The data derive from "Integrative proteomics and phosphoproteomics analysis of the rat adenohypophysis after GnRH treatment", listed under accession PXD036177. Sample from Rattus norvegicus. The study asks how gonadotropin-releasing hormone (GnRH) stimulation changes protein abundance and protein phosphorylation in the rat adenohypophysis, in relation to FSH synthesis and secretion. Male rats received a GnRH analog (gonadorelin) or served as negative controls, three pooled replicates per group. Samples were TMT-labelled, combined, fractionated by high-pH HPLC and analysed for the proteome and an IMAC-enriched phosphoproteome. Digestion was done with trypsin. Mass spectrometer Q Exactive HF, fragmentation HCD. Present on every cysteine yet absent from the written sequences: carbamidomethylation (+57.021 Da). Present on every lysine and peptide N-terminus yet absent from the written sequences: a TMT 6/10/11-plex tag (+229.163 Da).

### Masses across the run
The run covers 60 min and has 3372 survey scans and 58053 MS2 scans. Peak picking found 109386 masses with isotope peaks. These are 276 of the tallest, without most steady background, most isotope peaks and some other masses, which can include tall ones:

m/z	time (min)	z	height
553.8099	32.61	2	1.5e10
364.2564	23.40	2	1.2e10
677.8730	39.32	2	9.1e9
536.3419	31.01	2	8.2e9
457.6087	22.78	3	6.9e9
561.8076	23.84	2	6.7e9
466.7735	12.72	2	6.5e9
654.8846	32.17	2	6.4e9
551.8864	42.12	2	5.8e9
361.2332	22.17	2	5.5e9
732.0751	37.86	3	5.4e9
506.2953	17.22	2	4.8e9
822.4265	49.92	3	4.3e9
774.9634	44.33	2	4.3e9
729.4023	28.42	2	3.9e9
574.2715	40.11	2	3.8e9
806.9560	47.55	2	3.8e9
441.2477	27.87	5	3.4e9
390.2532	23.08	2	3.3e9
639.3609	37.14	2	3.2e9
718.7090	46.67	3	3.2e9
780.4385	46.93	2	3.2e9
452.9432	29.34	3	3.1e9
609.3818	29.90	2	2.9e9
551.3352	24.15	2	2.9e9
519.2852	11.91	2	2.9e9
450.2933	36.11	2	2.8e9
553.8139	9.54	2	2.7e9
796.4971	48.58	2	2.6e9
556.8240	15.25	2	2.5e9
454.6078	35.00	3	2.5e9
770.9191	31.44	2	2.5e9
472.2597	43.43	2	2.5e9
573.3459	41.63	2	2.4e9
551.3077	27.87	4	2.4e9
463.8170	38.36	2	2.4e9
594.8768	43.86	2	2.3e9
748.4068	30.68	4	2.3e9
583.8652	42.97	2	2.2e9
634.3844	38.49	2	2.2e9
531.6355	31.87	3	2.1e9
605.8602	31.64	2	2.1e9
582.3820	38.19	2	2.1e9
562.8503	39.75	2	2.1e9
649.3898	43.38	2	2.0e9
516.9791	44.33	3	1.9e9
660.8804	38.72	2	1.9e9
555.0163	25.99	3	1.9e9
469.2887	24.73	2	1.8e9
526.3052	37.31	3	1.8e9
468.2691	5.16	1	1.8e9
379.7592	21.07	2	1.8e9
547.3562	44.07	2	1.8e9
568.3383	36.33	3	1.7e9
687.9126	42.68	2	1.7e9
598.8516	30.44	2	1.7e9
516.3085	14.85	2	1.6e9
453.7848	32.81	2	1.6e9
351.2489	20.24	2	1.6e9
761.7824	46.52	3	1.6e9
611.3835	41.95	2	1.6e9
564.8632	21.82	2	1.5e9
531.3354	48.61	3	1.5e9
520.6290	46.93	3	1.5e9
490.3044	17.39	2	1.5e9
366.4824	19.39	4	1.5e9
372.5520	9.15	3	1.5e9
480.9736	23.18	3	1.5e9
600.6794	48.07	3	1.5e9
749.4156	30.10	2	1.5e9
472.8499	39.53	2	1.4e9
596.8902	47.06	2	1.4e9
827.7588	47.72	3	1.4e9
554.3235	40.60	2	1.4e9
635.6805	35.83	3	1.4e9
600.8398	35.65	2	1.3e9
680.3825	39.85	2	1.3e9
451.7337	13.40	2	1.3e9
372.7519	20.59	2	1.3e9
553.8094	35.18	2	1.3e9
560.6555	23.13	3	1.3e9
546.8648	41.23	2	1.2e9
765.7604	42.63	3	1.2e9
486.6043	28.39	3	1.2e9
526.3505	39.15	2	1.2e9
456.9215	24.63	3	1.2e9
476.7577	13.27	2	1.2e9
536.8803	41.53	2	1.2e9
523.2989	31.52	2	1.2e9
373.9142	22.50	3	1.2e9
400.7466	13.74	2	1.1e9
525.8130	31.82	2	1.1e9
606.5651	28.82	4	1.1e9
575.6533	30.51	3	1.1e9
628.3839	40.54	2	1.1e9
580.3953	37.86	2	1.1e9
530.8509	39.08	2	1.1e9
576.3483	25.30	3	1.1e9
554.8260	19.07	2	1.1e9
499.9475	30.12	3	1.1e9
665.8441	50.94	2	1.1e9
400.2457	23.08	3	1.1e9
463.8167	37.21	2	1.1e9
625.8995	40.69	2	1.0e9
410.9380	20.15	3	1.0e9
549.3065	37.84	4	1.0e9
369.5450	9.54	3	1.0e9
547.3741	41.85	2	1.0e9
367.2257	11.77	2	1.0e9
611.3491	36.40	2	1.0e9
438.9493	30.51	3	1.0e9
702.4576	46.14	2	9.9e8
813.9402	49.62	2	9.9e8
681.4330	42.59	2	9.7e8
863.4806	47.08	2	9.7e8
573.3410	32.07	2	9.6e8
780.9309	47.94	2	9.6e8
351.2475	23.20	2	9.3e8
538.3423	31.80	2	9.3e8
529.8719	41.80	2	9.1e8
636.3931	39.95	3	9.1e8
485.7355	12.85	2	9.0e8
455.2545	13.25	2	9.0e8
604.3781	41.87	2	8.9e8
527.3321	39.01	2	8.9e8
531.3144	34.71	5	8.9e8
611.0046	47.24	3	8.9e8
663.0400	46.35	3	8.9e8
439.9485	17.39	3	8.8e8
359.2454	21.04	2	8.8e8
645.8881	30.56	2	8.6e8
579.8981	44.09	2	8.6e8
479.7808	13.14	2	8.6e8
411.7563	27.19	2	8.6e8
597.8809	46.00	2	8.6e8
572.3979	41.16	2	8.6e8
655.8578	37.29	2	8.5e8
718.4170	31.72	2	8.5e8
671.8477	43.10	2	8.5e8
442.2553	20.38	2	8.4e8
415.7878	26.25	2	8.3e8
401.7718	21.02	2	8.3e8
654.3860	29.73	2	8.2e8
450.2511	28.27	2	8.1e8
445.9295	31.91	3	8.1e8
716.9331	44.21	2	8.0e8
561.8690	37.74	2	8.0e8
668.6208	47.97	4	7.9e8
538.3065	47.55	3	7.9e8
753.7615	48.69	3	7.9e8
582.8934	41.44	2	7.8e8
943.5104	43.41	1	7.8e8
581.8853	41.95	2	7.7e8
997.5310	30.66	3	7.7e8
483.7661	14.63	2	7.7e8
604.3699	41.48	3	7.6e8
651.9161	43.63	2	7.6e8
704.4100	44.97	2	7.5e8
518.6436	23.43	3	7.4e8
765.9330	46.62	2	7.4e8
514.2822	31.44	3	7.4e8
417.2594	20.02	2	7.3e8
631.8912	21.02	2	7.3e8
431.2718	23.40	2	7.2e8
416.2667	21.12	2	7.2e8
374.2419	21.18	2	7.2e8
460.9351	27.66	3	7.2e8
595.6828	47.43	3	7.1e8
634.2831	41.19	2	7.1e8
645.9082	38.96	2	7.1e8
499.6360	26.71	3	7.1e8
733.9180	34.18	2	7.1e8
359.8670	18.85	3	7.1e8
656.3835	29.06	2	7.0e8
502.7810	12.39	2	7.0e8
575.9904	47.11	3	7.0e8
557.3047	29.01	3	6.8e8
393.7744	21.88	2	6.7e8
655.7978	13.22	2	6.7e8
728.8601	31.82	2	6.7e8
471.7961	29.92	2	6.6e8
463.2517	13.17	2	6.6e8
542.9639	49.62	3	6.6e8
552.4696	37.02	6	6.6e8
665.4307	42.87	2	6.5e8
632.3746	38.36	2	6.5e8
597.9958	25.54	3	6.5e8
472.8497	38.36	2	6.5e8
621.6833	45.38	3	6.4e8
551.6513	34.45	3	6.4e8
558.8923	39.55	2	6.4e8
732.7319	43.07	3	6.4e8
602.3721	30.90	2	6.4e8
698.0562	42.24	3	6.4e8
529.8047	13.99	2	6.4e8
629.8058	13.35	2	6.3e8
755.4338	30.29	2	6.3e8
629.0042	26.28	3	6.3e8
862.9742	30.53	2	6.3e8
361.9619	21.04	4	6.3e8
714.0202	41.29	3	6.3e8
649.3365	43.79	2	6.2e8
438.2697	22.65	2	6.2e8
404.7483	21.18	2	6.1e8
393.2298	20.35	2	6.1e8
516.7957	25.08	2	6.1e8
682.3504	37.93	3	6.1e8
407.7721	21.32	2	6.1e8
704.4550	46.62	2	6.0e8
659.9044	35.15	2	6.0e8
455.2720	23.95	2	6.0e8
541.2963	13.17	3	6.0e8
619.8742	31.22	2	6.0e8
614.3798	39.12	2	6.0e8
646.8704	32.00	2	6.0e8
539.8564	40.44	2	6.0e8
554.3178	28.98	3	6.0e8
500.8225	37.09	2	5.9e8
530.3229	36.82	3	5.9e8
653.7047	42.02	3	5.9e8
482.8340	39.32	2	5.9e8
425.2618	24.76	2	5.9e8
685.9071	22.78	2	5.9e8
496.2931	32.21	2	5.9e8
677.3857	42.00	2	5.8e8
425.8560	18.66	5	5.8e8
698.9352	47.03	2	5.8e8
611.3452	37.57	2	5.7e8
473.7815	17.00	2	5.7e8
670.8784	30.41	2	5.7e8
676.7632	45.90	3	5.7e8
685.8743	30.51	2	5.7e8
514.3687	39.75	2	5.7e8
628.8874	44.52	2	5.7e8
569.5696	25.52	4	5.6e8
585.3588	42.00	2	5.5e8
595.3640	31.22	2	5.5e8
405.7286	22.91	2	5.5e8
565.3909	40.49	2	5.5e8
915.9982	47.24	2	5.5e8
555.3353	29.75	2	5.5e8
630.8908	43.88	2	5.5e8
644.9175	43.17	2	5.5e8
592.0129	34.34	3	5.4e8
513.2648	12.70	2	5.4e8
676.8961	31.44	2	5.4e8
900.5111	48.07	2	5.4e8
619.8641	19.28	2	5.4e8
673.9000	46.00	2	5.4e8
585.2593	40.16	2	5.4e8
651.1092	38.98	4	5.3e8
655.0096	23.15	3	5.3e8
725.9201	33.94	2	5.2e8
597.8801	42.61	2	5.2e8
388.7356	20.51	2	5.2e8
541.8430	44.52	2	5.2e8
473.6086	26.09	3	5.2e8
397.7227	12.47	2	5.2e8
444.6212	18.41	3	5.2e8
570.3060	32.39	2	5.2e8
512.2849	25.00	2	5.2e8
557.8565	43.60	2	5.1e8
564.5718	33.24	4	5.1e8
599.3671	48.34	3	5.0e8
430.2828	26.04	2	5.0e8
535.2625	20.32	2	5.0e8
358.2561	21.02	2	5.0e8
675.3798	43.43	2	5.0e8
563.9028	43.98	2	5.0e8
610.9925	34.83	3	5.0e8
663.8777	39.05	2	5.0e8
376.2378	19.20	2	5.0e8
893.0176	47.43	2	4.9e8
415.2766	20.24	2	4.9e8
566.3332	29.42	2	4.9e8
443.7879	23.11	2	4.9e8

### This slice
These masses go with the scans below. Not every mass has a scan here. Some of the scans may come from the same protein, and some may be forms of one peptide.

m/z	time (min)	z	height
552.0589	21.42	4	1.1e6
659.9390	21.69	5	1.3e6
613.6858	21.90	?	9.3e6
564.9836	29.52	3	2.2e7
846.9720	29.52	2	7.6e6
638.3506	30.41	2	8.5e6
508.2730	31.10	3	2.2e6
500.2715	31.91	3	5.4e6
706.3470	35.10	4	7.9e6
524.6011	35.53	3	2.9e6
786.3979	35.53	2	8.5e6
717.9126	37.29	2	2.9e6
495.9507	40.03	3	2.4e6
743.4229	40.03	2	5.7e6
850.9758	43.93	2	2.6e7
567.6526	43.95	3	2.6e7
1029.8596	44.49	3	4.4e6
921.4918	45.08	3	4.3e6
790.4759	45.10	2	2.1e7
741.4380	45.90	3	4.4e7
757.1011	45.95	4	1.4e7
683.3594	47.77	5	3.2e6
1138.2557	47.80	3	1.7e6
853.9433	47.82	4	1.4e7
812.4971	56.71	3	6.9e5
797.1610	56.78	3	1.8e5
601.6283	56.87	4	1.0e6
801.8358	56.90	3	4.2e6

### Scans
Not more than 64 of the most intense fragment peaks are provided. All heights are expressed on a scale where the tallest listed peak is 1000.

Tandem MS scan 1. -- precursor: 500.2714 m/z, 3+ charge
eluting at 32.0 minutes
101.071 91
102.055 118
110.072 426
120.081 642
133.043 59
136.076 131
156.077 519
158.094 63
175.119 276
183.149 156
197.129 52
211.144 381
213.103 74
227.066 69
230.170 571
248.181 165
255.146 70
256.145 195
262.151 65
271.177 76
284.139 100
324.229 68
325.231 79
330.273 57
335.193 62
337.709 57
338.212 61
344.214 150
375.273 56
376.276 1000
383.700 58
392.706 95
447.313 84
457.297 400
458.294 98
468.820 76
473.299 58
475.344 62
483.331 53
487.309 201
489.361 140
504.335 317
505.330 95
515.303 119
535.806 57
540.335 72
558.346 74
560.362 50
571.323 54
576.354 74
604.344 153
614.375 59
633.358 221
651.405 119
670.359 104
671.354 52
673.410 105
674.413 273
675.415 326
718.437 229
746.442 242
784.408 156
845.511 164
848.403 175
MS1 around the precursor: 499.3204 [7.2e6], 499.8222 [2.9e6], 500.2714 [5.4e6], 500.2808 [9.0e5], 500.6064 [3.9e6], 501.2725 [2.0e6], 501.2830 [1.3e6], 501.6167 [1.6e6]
Hits: {"NLM[+15.9949]EDFQK": "near certain"}
Protein: Vacuolar protein sorting-associated protein 45 (Vps45, O08700)
Annotation:
imm Q 101.071
imm E 102.055
imm F 120.081
tag ion 230.170
b1+ 344.214
y1+ 376.276
b2+ 457.297
y2-NH3+ 487.309
y2+ 504.335
b3-CH4SO+ 540.335
y3+ 651.405
b5-CH4SO+ 784.408
b5+ 848.403

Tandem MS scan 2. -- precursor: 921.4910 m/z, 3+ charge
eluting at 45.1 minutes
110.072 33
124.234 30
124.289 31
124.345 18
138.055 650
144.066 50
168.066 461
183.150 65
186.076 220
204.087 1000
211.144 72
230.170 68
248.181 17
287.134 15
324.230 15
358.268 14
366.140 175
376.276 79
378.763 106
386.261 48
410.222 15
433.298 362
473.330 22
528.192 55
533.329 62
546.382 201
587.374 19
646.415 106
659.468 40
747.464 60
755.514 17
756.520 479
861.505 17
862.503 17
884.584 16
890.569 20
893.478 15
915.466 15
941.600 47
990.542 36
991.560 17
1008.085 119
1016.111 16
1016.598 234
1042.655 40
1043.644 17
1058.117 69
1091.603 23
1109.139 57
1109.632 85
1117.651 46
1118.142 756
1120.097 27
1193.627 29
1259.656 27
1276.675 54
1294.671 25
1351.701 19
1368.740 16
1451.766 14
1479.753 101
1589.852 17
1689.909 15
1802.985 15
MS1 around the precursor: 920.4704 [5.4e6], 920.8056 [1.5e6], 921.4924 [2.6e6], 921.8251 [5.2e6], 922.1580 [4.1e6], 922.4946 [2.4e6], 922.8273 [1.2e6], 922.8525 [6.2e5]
Hits: {"GVFITN[+730.2644]ETGQPLIGK": "very likely"}
Protein: Lysosomal alpha-glucosidase (Gaa, Q6P7A9)
Annotation:
ox HexNAc fragment 138.055
ox HexNAc fragment 144.066
ox HexNAc-2H2O 168.066
int PL-CO 183.150
ox HexNAc-H2O 186.076
ox HexNAc 204.087
int PL 211.144
tag ion 230.170
int TGQ 287.134
int PLI 324.230
a2+ 358.268
ox HexHexNAc 366.140
y1+ 376.276
y5++ 378.763
b2+ 386.261
y2+ 433.298
ox Hex2HexNAc 528.192
b3+ 533.329
y3+ 546.382
b4+ 646.415
y4+ 659.468
b5+ 747.464
y5+ 756.520
b6+ 861.505
b6+ M+1 862.503
y6+ 884.584
y7+ 941.600
b7+ 990.542
Y0++ 1016.598
y8+ 1042.655
b8+ 1091.603
Y1++ 1118.142
b10-NH3+ 1259.656
b10+ 1276.675

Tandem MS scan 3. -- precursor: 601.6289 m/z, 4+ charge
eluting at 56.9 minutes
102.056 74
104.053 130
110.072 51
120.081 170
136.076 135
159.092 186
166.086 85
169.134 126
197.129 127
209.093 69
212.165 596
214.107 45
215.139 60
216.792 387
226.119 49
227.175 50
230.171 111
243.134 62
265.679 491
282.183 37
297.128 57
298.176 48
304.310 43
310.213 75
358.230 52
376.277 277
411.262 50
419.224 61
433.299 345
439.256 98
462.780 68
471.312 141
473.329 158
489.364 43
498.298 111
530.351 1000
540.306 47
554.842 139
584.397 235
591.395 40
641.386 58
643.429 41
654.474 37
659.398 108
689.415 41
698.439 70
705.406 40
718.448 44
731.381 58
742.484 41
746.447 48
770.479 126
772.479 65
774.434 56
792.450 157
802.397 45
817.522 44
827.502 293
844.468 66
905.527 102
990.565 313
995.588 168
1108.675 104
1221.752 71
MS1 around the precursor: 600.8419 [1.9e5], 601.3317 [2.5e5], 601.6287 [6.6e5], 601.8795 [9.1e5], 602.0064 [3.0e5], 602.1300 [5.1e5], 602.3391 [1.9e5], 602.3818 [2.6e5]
Hits: {"QLLWGPALLITPVLEPGK": "near certain"}
Protein: Lysosomal alpha-glucosidase (Gaa, Q6P7A9)
Annotation:
imm E 102.056
imm W 159.092
int PV-CO 169.134
int PV 197.129
int IT 215.139
int GPA 226.119
int LL 227.175
tag ion 230.171
int LE 243.134
y3++ 265.679
int PAL 282.183
int TPV 298.176
int PVL 310.213
b1+ 358.230
y1+ 376.277
int ITPV 411.262
y2+ 433.299
int PVLE 439.256
b2+ 471.312
y3+ 530.351
b3+ 584.397
y4-H2O+ 641.386
y4+ 659.398
a4+ 742.484
b4+ 770.479
y5+ 772.479
b5+ 827.502
b7+ 995.588
b8+ 1108.675
b9+ 1221.752

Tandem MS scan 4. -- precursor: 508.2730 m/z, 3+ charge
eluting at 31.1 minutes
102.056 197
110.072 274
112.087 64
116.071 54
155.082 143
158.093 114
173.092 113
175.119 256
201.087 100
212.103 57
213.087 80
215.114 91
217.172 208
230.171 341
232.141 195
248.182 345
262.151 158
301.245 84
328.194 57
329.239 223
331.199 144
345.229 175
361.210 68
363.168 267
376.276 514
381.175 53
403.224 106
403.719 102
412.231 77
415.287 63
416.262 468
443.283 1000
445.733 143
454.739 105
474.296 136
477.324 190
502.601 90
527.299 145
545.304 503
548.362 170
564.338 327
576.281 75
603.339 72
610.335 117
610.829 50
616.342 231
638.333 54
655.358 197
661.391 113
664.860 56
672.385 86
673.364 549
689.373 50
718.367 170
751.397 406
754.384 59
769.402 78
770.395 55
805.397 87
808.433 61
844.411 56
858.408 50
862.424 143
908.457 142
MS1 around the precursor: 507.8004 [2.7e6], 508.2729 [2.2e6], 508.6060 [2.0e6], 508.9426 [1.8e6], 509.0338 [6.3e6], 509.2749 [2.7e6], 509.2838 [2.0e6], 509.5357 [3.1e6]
Hits: {"MIEDSGPGMK": "near certain"}
Protein: Vacuolar protein sorting-associated protein 45 (Vps45, O08700)
Annotation:
imm E 102.056
tag ion 230.171
y4++ 331.199
b1+ 361.210
y1+ 376.276
y6++ 403.224
b2+ 474.296
p-NH3+++ 502.601
y3+ 564.338
b3+ 603.339
y4+ 661.391
b4+ 718.367
b5+ 805.397
b6-H2O+ 844.411
b6+ 862.424

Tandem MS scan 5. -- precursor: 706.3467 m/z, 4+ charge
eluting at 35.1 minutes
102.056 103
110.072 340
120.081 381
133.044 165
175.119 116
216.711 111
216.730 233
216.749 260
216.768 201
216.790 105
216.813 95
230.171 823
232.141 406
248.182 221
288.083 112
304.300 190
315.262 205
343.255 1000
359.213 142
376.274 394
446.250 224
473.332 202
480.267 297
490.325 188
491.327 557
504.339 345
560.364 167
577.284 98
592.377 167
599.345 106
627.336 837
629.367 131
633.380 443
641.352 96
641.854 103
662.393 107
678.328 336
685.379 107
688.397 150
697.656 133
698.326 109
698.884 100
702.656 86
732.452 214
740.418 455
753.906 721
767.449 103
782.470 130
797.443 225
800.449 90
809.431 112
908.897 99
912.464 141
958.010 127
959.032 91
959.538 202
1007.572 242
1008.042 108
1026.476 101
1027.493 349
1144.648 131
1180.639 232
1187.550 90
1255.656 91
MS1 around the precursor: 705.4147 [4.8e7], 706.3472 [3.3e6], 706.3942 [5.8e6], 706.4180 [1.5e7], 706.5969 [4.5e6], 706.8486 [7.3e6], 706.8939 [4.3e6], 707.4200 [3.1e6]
Hits: {"SYFLGDDCEPQHHFQVEQK": "near certain"}
Protein: Similar to GPI7 (Predicted) (Pigg, A6KPG3)
Annotation:
imm E 102.056
imm H 110.072
imm F 120.081
imm C(cam) 133.044
tag ion 230.171
int GDD 288.083
y1+ 376.274
b2+ 480.267
y2+ 504.339
a3+ 599.345
b3+ 627.336
y3+ 633.380
y8++ 641.352
y8++ M+1 641.854
b15+++ 697.656
y4+ 732.452
b4+ 740.418
y10++ 753.906
b5+ 797.443
y11-H2O++ 809.431
b6+ 912.464
y6+ 1007.572
b7+ 1027.493
y7+ 1144.648

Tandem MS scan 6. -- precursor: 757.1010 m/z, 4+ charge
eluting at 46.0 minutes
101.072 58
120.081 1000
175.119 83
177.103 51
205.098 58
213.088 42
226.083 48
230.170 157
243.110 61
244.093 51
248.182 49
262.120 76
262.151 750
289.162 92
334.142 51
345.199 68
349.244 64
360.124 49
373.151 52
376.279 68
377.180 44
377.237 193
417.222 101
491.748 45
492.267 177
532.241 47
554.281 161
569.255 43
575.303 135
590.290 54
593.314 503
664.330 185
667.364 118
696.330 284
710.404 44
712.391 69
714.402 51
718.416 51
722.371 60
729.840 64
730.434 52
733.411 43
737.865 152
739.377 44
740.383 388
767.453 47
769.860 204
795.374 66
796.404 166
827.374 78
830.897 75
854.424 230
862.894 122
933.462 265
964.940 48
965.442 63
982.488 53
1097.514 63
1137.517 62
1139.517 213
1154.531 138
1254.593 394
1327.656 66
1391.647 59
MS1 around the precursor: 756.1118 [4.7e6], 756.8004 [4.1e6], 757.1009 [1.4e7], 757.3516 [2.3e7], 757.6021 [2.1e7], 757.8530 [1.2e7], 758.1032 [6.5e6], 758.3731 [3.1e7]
Hits: {"DFTFNQDGFADFPDM[+15.9949]VHELHQGGR": "near certain"}
Protein: Lysosomal alpha-glucosidase (Gaa, Q6P7A9)
Annotation:
imm Q 101.072
imm F 120.081
y1+ 175.119
int GF-CO 177.103
int GF 205.098
int PD 213.088
tag ion 230.170
int NQ 243.110
int QD 244.093
int FN 262.120
y3+ 289.162
int FAD 334.142
b1+ 345.199
int PDM[+15.9949] 360.124
y4+ 417.222
b2+ 492.267
y5+ 554.281
b3-H2O+ 575.303
y10++ 590.290
b3+ 593.314
y12-CH4SO++ 664.330
y6+ 667.364
y12++ 696.330
a4+ 712.391
b4-H2O+ 722.371
y13-CH4SO++ 737.865
b4+ 740.383
y13++ 769.860
y14-CH4SO++ 795.374
y7+ 796.404
y14++ 827.374
y15-CH4SO++ 830.897
b5+ 854.424
y15++ 862.894
y8+ 933.462
y17++ 964.940
y17++ M+1 965.442
b6+ 982.488
b7+ 1097.514
b8-NH3+ 1137.517
b8+ 1154.531
y12-CH4SO+ 1327.656
y12+ 1391.647

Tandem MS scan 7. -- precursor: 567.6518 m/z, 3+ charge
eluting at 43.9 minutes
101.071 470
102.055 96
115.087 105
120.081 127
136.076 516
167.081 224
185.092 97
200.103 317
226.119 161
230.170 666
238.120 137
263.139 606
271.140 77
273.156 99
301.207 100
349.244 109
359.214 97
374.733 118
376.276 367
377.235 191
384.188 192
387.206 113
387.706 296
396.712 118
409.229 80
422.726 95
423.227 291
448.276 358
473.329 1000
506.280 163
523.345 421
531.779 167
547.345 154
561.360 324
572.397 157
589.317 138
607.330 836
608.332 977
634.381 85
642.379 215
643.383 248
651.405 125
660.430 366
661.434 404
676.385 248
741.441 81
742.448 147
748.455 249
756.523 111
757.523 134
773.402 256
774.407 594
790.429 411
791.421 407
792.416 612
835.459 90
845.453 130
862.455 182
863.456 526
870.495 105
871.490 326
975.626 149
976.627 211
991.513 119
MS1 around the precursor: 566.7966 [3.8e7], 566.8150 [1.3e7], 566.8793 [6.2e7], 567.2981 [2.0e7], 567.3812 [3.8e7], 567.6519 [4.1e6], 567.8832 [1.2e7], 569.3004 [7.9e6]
Hits: {"AFVENYPQFK": "near certain"}
Protein: Vacuolar protein sorting-associated protein 45 (Vps45, O08700)
Annotation:
imm Q 101.071
imm E 102.055
imm F 120.081
imm Y 136.076
tag ion 230.170
b1+ 301.207
y4++ 374.733
y1+ 376.276
b2+ 448.276
y2+ 523.345
b3+ 547.345
y3-NH3+ 634.381
y3+ 651.405
b4+ 676.385
y4+ 748.455
b5-NH3+ 773.402
b5+ 790.429

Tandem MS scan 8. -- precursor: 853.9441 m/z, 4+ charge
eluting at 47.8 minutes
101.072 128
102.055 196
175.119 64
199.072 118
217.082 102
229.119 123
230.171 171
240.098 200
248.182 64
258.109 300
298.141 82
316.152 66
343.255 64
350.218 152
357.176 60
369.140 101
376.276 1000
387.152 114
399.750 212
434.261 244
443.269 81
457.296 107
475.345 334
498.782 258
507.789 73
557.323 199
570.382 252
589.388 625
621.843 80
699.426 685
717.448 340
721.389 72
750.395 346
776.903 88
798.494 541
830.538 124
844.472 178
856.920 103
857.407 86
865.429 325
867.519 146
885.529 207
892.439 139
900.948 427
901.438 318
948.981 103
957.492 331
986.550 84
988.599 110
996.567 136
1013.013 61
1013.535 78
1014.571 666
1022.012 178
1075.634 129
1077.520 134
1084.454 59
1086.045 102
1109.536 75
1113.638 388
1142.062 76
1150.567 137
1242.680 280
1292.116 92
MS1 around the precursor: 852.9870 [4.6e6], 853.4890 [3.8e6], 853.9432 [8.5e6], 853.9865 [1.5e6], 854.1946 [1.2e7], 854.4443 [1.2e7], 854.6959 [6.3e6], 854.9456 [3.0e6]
Hits: {"NLLEVSEVEQELACQNDHSSALQNVK": "near certain"}
Protein: Vacuolar protein sorting-associated protein 45 (Vps45, O08700)
Annotation:
imm Q 101.072
imm E 102.055
int SE-H2O 199.072
int SE 217.082
int EV 229.119
tag ion 230.171
int EQ-H2O 240.098
int EQ 258.109
int EVS-H2O 298.141
int EVS 316.152
int VEQ 357.176
int EQE-H2O 369.140
y1+ 376.276
int EQE 387.152
b2+ 457.296
y2+ 475.345
b3+ 570.382
y3+ 589.388
b4+ 699.426
y4+ 717.448
y11++ 721.389
y12-NH3++ 776.903
b5+ 798.494
y5+ 830.538
y13-NH3++ 856.920
y13++ 865.429
b6-H2O+ 867.519
b6+ 885.529
y14-NH3++ 892.439
y14++ 900.948
y15-NH3++ 948.981
y15++ 957.492
y7+ 988.599
b7-H2O+ 996.567
y16-H2O++ 1013.013
b7+ 1014.571
y16++ 1022.012
y8+ 1075.634
y17-NH3++ 1077.520
y17++ 1086.045
b8+ 1113.638
y18++ 1150.567
b9+ 1242.680
b21++ 1292.116

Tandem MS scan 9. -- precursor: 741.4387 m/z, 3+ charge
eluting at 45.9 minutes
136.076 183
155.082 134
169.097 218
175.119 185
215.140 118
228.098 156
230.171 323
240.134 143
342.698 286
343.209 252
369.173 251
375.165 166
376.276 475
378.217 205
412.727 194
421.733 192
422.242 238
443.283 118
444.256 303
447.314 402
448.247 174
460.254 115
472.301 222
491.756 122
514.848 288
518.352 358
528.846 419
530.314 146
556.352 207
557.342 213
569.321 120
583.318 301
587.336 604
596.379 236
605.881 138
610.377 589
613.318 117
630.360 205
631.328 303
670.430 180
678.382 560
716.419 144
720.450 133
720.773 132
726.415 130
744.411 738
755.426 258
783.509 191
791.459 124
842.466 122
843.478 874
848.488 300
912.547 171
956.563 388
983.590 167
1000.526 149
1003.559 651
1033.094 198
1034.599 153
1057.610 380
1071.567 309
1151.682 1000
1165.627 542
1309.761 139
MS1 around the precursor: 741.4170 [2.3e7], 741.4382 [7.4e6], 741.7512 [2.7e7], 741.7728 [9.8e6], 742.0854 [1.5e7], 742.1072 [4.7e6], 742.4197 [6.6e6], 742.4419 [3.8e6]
Hits: {"LKENLYPYLGPSTLR": "very likely"}
Protein: Vacuolar protein sorting-associated protein 45 (Vps45, O08700)
Annotation:
imm Y 136.076
y1+ 175.119
tag ion 230.171
b4++ 472.301
b5++ 528.846
b6++ 610.377
y6+ 630.360
y7-NH3+ 726.415
y9+ 1003.559
Looks chimeric with: AAASGPASASAPAAEILLTPAR, charge 3, m/z 741.42; its peaks: y3+ 343.209, b3+ 443.283, y4+ 444.256, b4+ 530.314, y5+ 557.342, b5+ 587.336, y6+ 670.430, b7+ 755.426, y7+ 783.509, y8+ 912.547, y9+ 983.590, b10+ 1000.526, b11+ 1071.567, y11+ 1151.682

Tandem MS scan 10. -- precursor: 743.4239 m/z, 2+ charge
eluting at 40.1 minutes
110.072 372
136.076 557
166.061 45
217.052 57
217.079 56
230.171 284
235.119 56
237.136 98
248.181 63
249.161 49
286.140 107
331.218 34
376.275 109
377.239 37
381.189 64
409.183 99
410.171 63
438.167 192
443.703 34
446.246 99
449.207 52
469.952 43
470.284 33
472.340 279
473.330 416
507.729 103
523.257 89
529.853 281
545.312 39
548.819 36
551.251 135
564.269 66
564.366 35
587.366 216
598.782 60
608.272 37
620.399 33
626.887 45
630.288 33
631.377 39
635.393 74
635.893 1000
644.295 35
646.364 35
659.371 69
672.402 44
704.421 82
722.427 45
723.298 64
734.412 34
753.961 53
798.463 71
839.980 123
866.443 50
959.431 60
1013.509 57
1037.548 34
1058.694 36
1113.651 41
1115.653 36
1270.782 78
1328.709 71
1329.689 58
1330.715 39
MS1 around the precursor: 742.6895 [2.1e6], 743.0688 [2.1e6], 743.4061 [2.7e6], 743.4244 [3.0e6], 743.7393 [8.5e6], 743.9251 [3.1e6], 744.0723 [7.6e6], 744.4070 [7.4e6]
Hits: {"TDVTGYFPK": "near certain"}
Protein: Lysosomal alpha-glucosidase (Gaa, Q6P7A9)
Annotation:
imm Y 136.076
tag ion 230.171
b1+ 331.218
y1+ 376.275
b2+ 446.246
y2+ 473.330
b3+ 545.312
y3+ 620.399
b4+ 646.364
p-H2O++ 734.412
b6+ 866.443
b7+ 1013.509

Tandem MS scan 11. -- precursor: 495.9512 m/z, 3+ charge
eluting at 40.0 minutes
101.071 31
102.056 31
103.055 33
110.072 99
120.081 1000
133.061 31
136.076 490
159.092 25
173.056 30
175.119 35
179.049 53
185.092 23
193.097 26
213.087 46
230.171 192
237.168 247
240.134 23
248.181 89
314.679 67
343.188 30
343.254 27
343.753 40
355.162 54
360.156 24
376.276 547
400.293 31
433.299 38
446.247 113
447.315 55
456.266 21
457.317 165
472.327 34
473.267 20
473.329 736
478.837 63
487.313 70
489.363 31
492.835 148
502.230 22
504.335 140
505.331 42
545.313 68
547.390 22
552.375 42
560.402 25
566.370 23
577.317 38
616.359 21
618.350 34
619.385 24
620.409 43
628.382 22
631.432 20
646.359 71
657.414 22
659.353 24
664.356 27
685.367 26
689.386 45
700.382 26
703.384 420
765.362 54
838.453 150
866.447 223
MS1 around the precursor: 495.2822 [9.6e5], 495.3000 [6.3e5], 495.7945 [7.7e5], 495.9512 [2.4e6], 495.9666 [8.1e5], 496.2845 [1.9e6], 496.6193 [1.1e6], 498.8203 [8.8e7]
Same neutral mass as scan 10, at another charge and at about the same time. Recurring here: that scan's b2+, b3+, b4+, b6+, y1+ and y2+.
Hits: {"TDVTGYFPK": "near certain"}
Protein: Lysosomal alpha-glucosidase (Gaa, Q6P7A9)
Annotation:
imm F 120.081
imm Y 136.076
tag ion 230.171
y2++ 237.168
y1+ 376.276
b2+ 446.247
y2+ 473.329
b3+ 545.313
b4+ 646.359
b5-H2O+ 685.367
b5+ 703.384
a6+ 838.453
b6+ 866.447

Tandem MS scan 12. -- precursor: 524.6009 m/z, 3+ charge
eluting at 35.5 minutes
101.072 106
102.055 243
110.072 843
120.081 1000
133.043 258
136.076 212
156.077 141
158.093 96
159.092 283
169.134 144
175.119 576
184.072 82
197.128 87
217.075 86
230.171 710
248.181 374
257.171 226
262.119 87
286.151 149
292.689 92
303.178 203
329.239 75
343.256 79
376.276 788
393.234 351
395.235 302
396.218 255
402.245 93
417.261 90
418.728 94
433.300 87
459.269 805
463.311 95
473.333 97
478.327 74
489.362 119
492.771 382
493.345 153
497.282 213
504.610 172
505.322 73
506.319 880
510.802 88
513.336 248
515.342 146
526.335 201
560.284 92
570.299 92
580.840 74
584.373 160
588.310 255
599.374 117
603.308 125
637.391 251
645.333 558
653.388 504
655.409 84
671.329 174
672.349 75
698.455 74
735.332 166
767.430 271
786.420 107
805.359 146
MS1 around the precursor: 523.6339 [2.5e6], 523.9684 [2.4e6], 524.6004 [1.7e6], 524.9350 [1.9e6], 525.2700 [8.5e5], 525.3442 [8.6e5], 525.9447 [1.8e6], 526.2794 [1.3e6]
Hits: {"YLFNCGEGVQR": "near certain"}
Protein: Zinc phosphodiesterase ELAC protein 2 (Elac2, Q8CGS5)
Annotation:
imm Q 101.072
imm E 102.055
imm F 120.081
imm C(cam) 133.043
imm Y 136.076
y1-NH3+ 158.093
y1+ 175.119
tag ion 230.171
int FN 262.119
y2-NH3+ 286.151
y2+ 303.178
b1+ 393.234
y3+ 402.245
y4+ 459.269
a2+ 478.327
b2+ 506.319
y5-H2O+ 570.299
y5+ 588.310
y6+ 645.333
b3+ 653.388
b4+ 767.430
y7+ 805.359

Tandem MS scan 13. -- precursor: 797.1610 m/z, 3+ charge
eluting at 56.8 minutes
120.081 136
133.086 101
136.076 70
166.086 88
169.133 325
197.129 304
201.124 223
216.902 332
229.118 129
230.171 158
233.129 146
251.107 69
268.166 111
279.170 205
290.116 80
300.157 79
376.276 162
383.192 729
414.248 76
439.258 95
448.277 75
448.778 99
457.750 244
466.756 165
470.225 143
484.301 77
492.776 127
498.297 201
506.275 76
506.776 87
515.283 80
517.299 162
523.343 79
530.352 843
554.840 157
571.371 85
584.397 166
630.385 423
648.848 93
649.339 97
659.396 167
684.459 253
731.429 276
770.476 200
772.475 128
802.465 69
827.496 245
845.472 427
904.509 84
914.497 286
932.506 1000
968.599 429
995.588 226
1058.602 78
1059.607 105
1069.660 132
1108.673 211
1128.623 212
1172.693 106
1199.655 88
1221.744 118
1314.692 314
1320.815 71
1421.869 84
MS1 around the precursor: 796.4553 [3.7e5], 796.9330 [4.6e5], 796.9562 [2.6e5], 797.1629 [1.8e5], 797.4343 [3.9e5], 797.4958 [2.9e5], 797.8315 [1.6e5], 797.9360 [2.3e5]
Hits: {"QLLWGPALLVTPVLEPGK": "near certain"}
Protein: a variant or close relative of Lysosomal alpha-glucosidase (Gaa, Q6P7A9)
Annotation:
tag ion 230.171
y1+ 376.276
int PVLE 439.258
y3+ 530.352
b3+ 584.397
y4+ 659.396
b4+ 770.476
y5+ 772.475
b5+ 827.496
y7+ 968.599
b7+ 995.588
y8+ 1069.660
b8+ 1108.673
b9+ 1221.744
b10+ 1320.815
b11+ 1421.869

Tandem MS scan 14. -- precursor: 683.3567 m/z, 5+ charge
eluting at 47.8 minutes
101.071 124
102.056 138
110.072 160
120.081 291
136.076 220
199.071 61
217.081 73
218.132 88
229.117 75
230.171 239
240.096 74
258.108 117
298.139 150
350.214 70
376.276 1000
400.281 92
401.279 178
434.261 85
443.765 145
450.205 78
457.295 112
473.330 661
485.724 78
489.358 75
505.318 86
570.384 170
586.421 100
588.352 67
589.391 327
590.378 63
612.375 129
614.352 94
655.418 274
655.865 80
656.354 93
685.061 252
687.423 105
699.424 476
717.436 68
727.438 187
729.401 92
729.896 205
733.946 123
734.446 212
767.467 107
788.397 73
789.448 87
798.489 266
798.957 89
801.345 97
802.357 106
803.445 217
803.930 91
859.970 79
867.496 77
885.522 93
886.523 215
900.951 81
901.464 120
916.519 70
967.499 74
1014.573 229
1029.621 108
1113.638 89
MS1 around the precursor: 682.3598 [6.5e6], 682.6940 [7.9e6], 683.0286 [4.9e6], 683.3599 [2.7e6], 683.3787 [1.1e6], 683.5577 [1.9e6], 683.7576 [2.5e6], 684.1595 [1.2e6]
Same neutral mass as scan 8, at another charge and at about the same time. Recurring here: scan 8's b5+, b6+, b7+, b8+, y1+, y3+, y4+ and y14++.
Hits: {"NLLEVSEVEQELACQNDHSSALQNVK": "very likely"}
Protein: Vacuolar protein sorting-associated protein 45 (Vps45, O08700)
Annotation:
imm Q 101.071
imm E 102.056
imm H 110.072
tag ion 230.171
y1+ 376.276
b2+ 457.295
b3+ 570.384
y3+ 589.391
b4+ 699.424
y4+ 717.436
b5+ 798.489
b6+ 885.522
y14++ 900.951
b7+ 1014.573
b8+ 1113.638

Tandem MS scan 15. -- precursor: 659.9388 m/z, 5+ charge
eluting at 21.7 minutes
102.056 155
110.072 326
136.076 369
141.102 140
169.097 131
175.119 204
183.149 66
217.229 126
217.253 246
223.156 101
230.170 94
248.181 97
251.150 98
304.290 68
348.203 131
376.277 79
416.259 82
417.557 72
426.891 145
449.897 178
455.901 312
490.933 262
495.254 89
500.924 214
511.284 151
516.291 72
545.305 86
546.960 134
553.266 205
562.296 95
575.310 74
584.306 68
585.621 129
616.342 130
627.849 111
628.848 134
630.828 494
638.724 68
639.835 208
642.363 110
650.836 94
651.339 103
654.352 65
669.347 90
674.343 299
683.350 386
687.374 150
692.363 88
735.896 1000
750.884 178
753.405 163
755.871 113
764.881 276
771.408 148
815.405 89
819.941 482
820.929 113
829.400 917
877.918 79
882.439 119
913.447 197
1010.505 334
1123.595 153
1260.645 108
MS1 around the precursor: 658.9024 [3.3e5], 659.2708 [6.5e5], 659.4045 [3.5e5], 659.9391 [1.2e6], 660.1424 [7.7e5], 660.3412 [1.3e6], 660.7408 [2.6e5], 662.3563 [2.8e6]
Hits: {"TYRPHHQESYEPAPLHIQEHAEQLR": "near certain"}
Protein: Lysosomal alpha-glucosidase (Gaa, Q6P7A9)
Annotation:
imm E 102.056
imm H 110.072
imm Y 136.076
int PA-CO 141.102
int PA 169.097
y1+ 175.119
int LH-CO 223.156
tag ion 230.170
int LH 251.150
int PLH 348.203
y3+ 416.259
b8+++ 426.891
b9+++ 455.901
y12+++ 490.933
b6++ 511.284
int PAPLH 516.291
y4+ 545.305
y14+++ 546.960
b11+++ 553.266
y9++ 562.296
b7++ 575.310
b12+++ 585.621
y5+ 616.342
y10++ 630.828
b8++ 639.835
b9-H2O++ 674.343
b9++ 683.350
y11++ 687.374
y12++ 735.896
y6+ 753.405
b10-H2O++ 755.871
b10++ 764.881
y13++ 771.408
y14++ 819.941
b11++ 829.400
y7+ 882.439
b13++ 913.447
y8+ 1010.505
y9+ 1123.595
y10+ 1260.645

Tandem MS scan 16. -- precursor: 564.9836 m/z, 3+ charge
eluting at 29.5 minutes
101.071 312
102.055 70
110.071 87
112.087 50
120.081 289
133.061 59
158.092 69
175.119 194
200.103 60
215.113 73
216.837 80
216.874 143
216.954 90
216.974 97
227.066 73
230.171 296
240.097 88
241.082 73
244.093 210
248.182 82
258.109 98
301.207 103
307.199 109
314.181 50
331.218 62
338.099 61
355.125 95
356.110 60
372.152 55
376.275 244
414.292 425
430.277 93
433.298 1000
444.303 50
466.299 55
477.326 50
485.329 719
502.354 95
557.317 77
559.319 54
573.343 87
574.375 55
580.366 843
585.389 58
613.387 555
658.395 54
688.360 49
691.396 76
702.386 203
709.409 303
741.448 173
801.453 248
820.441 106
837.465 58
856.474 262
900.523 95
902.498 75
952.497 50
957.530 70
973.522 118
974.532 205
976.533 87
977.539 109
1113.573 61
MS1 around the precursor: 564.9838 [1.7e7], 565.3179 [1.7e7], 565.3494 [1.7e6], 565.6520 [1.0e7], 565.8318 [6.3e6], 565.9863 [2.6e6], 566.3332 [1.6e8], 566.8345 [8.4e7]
Hits: {"AIAQQDQEFGK": "near certain"}
Protein: Tankyrase 1 binding protein 1 (Tnks1bp1, D3ZF26)
Annotation:
imm Q 101.071
imm E 102.055
imm F 120.081
int AQ 200.103
tag ion 230.171
int QE-H2O 240.097
int QD 244.093
int QE 258.109
b1+ 301.207
int QQD 372.152
y1+ 376.275
b2+ 414.292
y2+ 433.298
b3+ 485.329
y3+ 580.366
a4+ 585.389
b4+ 613.387
y10-NH3++ 688.360
y4-H2O+ 691.396
y4+ 709.409
b5+ 741.448
y5-NH3+ 820.441
y5+ 837.465
b6+ 856.474
y6+ 952.497
b8+ 1113.573

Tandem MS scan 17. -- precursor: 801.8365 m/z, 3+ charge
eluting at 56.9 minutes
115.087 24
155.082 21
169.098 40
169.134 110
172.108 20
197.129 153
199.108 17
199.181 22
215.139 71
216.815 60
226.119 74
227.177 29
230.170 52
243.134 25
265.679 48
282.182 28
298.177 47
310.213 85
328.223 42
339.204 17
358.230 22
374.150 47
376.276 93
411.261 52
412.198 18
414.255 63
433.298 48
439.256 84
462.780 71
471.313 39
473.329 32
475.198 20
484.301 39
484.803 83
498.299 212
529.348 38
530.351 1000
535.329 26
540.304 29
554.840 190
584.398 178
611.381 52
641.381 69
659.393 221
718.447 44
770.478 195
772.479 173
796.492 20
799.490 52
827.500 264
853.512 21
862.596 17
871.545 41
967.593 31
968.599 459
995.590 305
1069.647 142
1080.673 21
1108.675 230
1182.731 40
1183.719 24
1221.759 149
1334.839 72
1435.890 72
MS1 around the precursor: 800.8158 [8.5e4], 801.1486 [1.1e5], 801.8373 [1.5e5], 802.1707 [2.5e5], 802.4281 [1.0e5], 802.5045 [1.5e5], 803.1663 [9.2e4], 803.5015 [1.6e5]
Same neutral mass as scan 3, at another charge and at about the same time. Recurring here: that scan's b8+, b9+, y1+, y2+, y3+, y3++, y4+ and y5+.
Hits: {"QLLWGPALLITPVLEPGK": "near certain"}
Protein: Lysosomal alpha-glucosidase (Gaa, Q6P7A9)
Annotation:
int GP 155.082
int PA 169.098
int PV-CO 169.134
int PV 197.129
int TP 199.108
int LL-CO 199.181
int IT 215.139
int GPA 226.119
int LL 227.177
tag ion 230.170
int LE 243.134
y3++ 265.679
int PAL 282.182
int TPV 298.177
int PVL 310.213
int LIT 328.223
int GPAL 339.204
b1+ 358.230
y1+ 376.276
int ITPV 411.261
int WGPA 412.198
y2+ 433.298
int PVLE 439.256
b2+ 471.313
y7++ 484.803
y3+ 530.351
y8++ 535.329
b3+ 584.398
y4-H2O+ 641.381
y4+ 659.393
b4+ 770.478
y5+ 772.479
b5+ 827.500
y6+ 871.545
a7+ 967.593
y7+ 968.599
b7+ 995.590
y8+ 1069.647
a8+ 1080.673
b8+ 1108.675
y9+ 1182.731
b9+ 1221.759
b10+ 1334.839
b11+ 1435.890

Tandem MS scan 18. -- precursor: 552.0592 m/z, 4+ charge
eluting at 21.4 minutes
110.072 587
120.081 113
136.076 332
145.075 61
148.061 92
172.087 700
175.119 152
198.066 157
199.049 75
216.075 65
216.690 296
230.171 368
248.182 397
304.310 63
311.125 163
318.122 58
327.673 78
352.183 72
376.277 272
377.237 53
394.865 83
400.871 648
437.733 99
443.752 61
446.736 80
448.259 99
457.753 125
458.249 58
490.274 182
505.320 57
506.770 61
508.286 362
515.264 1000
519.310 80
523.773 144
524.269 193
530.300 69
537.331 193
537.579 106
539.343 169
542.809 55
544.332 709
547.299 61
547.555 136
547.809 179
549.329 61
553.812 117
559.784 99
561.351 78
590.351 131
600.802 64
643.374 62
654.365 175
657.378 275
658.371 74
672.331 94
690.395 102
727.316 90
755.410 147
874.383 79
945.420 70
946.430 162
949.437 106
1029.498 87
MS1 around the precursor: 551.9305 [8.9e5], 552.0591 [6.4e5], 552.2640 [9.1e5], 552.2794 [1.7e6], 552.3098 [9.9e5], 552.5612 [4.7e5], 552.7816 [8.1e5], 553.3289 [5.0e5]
Hits: {"TANKVDPEHTDYK": "near certain"}
Protein: Phosphatidylinositol polyphosphate 5-phosphatase type IV (Inpp5e, Q9WVR1)
Annotation:
imm H 110.072
imm Y 136.076
tag ion 230.171
y1+ 376.277
y5-H2O++ 437.733
y5++ 446.736
y2+ 539.343
b6++ 544.332
p-H2O++++ 547.555
p-NH3++++ 547.809
y7++ 559.784
y3+ 654.365
b8++ 657.378
y4+ 755.410

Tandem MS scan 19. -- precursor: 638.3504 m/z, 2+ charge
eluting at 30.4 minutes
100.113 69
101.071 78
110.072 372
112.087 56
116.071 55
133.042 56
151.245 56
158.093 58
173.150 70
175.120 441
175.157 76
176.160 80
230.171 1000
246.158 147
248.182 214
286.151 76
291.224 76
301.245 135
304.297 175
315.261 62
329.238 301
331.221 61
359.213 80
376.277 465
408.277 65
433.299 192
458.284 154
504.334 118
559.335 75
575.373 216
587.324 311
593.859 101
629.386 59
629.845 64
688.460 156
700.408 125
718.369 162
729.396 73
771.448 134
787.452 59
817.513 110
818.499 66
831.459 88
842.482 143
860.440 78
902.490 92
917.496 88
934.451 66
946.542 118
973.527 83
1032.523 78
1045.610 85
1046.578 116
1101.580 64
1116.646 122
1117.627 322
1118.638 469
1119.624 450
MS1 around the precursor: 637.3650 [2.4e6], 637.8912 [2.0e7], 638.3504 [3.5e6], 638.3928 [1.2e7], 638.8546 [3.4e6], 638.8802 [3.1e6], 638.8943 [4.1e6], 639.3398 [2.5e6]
Hits: {"EMVELAAQR": "very likely"}
Protein: Cleavage and polyadenylation specific factor 3 (Cpsf3, A0A8I5ZTR8)
Annotation:
imm Q 101.071
imm R-NH3 112.087
y1-NH3+ 158.093
y1+ 175.120
tag ion 230.171
y2-NH3+ 286.151
a1+ 331.221
b1+ 359.213
p-NH3++ 629.845
b4+ 718.369
b5+ 831.459
b6+ 902.490
y8+ 917.496
b7+ 973.527
b8+ 1101.580

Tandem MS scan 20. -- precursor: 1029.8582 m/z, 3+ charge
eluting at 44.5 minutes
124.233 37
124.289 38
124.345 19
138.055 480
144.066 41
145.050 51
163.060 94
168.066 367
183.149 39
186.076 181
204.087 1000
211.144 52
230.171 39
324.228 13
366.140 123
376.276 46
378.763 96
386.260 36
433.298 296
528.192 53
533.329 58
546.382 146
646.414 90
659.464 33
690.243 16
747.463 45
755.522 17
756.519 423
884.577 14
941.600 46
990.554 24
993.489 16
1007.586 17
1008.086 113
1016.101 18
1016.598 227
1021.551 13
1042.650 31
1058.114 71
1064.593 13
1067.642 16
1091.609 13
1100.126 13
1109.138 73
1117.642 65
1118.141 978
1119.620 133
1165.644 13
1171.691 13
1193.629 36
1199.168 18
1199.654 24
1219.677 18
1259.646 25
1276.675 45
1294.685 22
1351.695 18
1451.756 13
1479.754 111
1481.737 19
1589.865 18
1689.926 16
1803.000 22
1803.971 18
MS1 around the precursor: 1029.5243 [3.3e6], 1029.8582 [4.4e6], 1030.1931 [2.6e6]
Hits: {"GVFITN[+1054.3700]ETGQPLIGK at M+1": "very likely"}
Protein: Lysosomal alpha-glucosidase (Gaa, Q6P7A9)
Annotation:
ox HexNAc fragment 138.055
ox HexNAc fragment 144.066
ox HexNAc-2H2O 168.066
int PL-CO 183.149
ox HexNAc-H2O 186.076
ox HexNAc 204.087
int PL 211.144
tag ion 230.171
int PLI 324.228
ox HexHexNAc 366.140
y1+ 376.276
y5++ 378.763
b2+ 386.260
y2+ 433.298
ox Hex2HexNAc 528.192
b3+ 533.329
y3+ 546.382
b4+ 646.414
y4+ 659.464
b5+ 747.463
y5+ 756.519
y6+ 884.577
y7+ 941.600
b7+ 990.554
Y0++ 1016.598
y8+ 1042.650
Y1++ 1118.141
y9+ 1171.691
Y2++ 1219.677
b10-NH3+ 1259.646
b10+ 1276.675

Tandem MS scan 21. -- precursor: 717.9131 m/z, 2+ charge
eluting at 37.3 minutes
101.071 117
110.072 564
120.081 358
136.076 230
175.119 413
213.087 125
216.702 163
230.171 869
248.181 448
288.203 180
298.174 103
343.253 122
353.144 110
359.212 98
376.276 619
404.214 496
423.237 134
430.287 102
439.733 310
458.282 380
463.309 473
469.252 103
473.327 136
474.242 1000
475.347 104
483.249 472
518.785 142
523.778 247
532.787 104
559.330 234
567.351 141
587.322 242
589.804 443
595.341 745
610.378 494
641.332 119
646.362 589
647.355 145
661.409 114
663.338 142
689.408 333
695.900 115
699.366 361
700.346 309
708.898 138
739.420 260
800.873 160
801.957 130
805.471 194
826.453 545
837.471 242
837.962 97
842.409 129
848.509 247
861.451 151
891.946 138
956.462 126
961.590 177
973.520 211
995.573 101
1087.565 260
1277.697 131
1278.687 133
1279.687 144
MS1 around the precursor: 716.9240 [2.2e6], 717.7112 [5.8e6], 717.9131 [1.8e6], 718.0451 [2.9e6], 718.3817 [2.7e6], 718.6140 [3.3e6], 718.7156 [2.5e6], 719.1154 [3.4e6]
Hits: {"EDLPPLTPPAR": "near certain"}
Protein: Tankyrase 1 binding protein 1 (Tnks1bp1, D3ZF26)
Annotation:
y1+ 175.119
tag ion 230.171
b1+ 359.212
y4-NH3+ 423.237
b2+ 474.242
a3+ 559.330
b3+ 587.322
p-H2O++ 708.898
y8+ 848.509
y9+ 961.590
b7+ 995.573

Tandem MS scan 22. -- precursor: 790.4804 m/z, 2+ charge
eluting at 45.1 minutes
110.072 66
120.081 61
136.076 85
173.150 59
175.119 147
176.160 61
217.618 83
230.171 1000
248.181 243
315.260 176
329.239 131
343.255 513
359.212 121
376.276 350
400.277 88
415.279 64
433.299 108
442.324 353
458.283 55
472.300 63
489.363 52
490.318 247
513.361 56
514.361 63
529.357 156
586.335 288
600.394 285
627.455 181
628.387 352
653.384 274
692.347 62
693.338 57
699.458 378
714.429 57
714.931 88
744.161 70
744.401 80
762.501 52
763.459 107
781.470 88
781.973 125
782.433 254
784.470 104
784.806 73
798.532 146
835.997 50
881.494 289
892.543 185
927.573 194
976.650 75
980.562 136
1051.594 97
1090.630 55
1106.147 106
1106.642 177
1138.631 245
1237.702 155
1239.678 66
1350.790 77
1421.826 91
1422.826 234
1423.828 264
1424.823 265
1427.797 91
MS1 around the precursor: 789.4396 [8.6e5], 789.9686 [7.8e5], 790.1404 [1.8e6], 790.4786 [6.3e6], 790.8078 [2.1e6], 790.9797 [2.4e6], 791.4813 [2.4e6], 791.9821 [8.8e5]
Hits: {"LVSAVVEYGGK": "near certain"}
Protein: Vacuolar protein sorting-associated protein 45 (Vps45, O08700)
Annotation:
imm Y 136.076
tag ion 230.171
a1+ 315.260
b1+ 343.255
y1+ 376.276
y2+ 433.299
b2+ 442.324
y3+ 490.318
b3+ 529.357
b4+ 600.394
y4+ 653.384
b5+ 699.458
p-H2O++ 781.470
p-H2O++ M+1 781.973
y5+ 782.433
b6+ 798.532
y6+ 881.494
b7+ 927.573
y7+ 980.562
y8+ 1051.594
b8+ 1090.630
y9+ 1138.631
y10+ 1237.702

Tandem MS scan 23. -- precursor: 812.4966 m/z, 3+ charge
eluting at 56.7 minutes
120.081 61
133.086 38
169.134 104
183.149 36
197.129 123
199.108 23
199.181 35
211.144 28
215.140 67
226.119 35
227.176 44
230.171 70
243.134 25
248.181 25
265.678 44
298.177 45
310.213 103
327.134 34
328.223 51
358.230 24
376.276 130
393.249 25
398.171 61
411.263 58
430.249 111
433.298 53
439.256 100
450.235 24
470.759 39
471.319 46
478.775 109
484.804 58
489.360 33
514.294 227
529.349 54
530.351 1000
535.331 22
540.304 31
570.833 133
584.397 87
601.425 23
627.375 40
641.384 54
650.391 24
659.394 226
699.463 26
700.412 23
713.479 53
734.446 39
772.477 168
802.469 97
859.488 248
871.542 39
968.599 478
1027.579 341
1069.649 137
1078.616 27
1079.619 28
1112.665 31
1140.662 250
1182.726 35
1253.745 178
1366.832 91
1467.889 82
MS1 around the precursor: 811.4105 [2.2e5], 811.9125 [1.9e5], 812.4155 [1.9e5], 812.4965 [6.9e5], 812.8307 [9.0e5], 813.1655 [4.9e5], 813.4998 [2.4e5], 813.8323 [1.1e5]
Against scan 17, the neutral mass is about 31.98 Da heavier. Shared peaks include scan 17's y4+, y5+, y6+, y7+, y7++, y8+, y8++ and y9+. Shifted by that mass: that scan's b4+ to 802.469, b5+ to 859.488, b7+ to 1027.579, b8+ to 1140.662, b9+ to 1253.745.
Hits: {"QLLW[+31.9898]GPALLITPVLEPGK": "very likely"}
Protein: Lysosomal alpha-glucosidase (Gaa, Q6P7A9)
Annotation:
int PV-CO 169.134
int PV 197.129
int TP 199.108
int LL-CO 199.181
int IT 215.140
int GPA 226.119
int LL 227.176
tag ion 230.171
int LE 243.134
y3++ 265.678
int TPV 298.177
int PVL 310.213
int LIT 328.223
b1+ 358.230
y1+ 376.276
int ITPV 411.263
y2+ 433.298
int PVLE 439.256
y7++ 484.804
y3+ 530.351
y8++ 535.331
b3+ 584.397
y4-H2O+ 641.384
y4+ 659.394
y5+ 772.477
b4+ 802.469
b5+ 859.488
y6+ 871.542
y7+ 968.599
b7+ 1027.579
y8+ 1069.649
a8+ 1112.665
b8+ 1140.662
y9+ 1182.726
b9+ 1253.745
b10+ 1366.832
b11+ 1467.889

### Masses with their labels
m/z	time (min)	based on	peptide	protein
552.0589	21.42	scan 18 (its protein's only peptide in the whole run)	TANKVDPEHTDYK	Inpp5e (rests on one peptide)
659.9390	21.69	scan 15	TYRPHHQESYEPAPLHIQEHAEQLR	Gaa
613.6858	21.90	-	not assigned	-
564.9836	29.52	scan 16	AIAQQDQEFGK	Tnks1bp1
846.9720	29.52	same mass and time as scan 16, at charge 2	AIAQQDQEFGK	Tnks1bp1
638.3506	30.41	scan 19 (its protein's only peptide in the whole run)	EMVELAAQR	Cpsf3 (rests on one peptide)
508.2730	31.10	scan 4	MIEDSGPGMK	Vps45
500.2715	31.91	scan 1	NLM[+15.9949]EDFQK	Vps45
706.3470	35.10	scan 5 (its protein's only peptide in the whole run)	SYFLGDDCEPQHHFQVEQK	Pigg (rests on one peptide)
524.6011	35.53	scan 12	YLFNCGEGVQR	Elac2
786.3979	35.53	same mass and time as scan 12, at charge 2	YLFNCGEGVQR	Elac2
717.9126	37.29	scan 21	EDLPPLTPPAR	Tnks1bp1
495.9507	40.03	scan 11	TDVTGYFPK	Gaa
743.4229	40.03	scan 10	TDVTGYFPK	Gaa
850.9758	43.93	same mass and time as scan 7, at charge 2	AFVENYPQFK	Vps45
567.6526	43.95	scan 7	AFVENYPQFK	Vps45
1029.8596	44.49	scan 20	GVFITN[+1054.3700]ETGQPLIGK at M+1	Gaa
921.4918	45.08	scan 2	GVFITN[+730.2644]ETGQPLIGK	Gaa
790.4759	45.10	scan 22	LVSAVVEYGGK	Vps45
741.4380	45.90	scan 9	LKENLYPYLGPSTLR	Vps45
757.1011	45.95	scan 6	DFTFNQDGFADFPDM[+15.9949]VHELHQGGR	Gaa
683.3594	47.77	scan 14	NLLEVSEVEQELACQNDHSSALQNVK	Vps45
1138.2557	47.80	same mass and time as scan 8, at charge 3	NLLEVSEVEQELACQNDHSSALQNVK	Vps45
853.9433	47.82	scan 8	NLLEVSEVEQELACQNDHSSALQNVK	Vps45
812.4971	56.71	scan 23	QLLW[+31.9898]GPALLITPVLEPGK	Gaa
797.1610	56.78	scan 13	QLLWGPALLVTPVLEPGK	a variant or close relative of Gaa
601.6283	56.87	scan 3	QLLWGPALLITPVLEPGK	Gaa
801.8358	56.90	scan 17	QLLWGPALLITPVLEPGK	Gaa

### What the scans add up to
- Scans 1, 4, 7, 8, 9, 14 and 22: 6 peptides of Vacuolar protein sorting-associated protein 45 (Vps45, O08700). These scans cover residues 14-23, 289-296, 313-322, 346-371, 422-432 and 482-496 of its 570 residues.
- Scans 2, 3, 6, 10, 11, 13, 15, 17, 20 and 23: 6 peptides of Lysosomal alpha-glucosidase (Gaa, Q6P7A9) or of its close relatives.
- Scans 16 and 21: 2 peptides of Tankyrase 1 binding protein 1 (Tnks1bp1, D3ZF26). These scans cover residues 120-130 and 932-942 of its 1705 residues.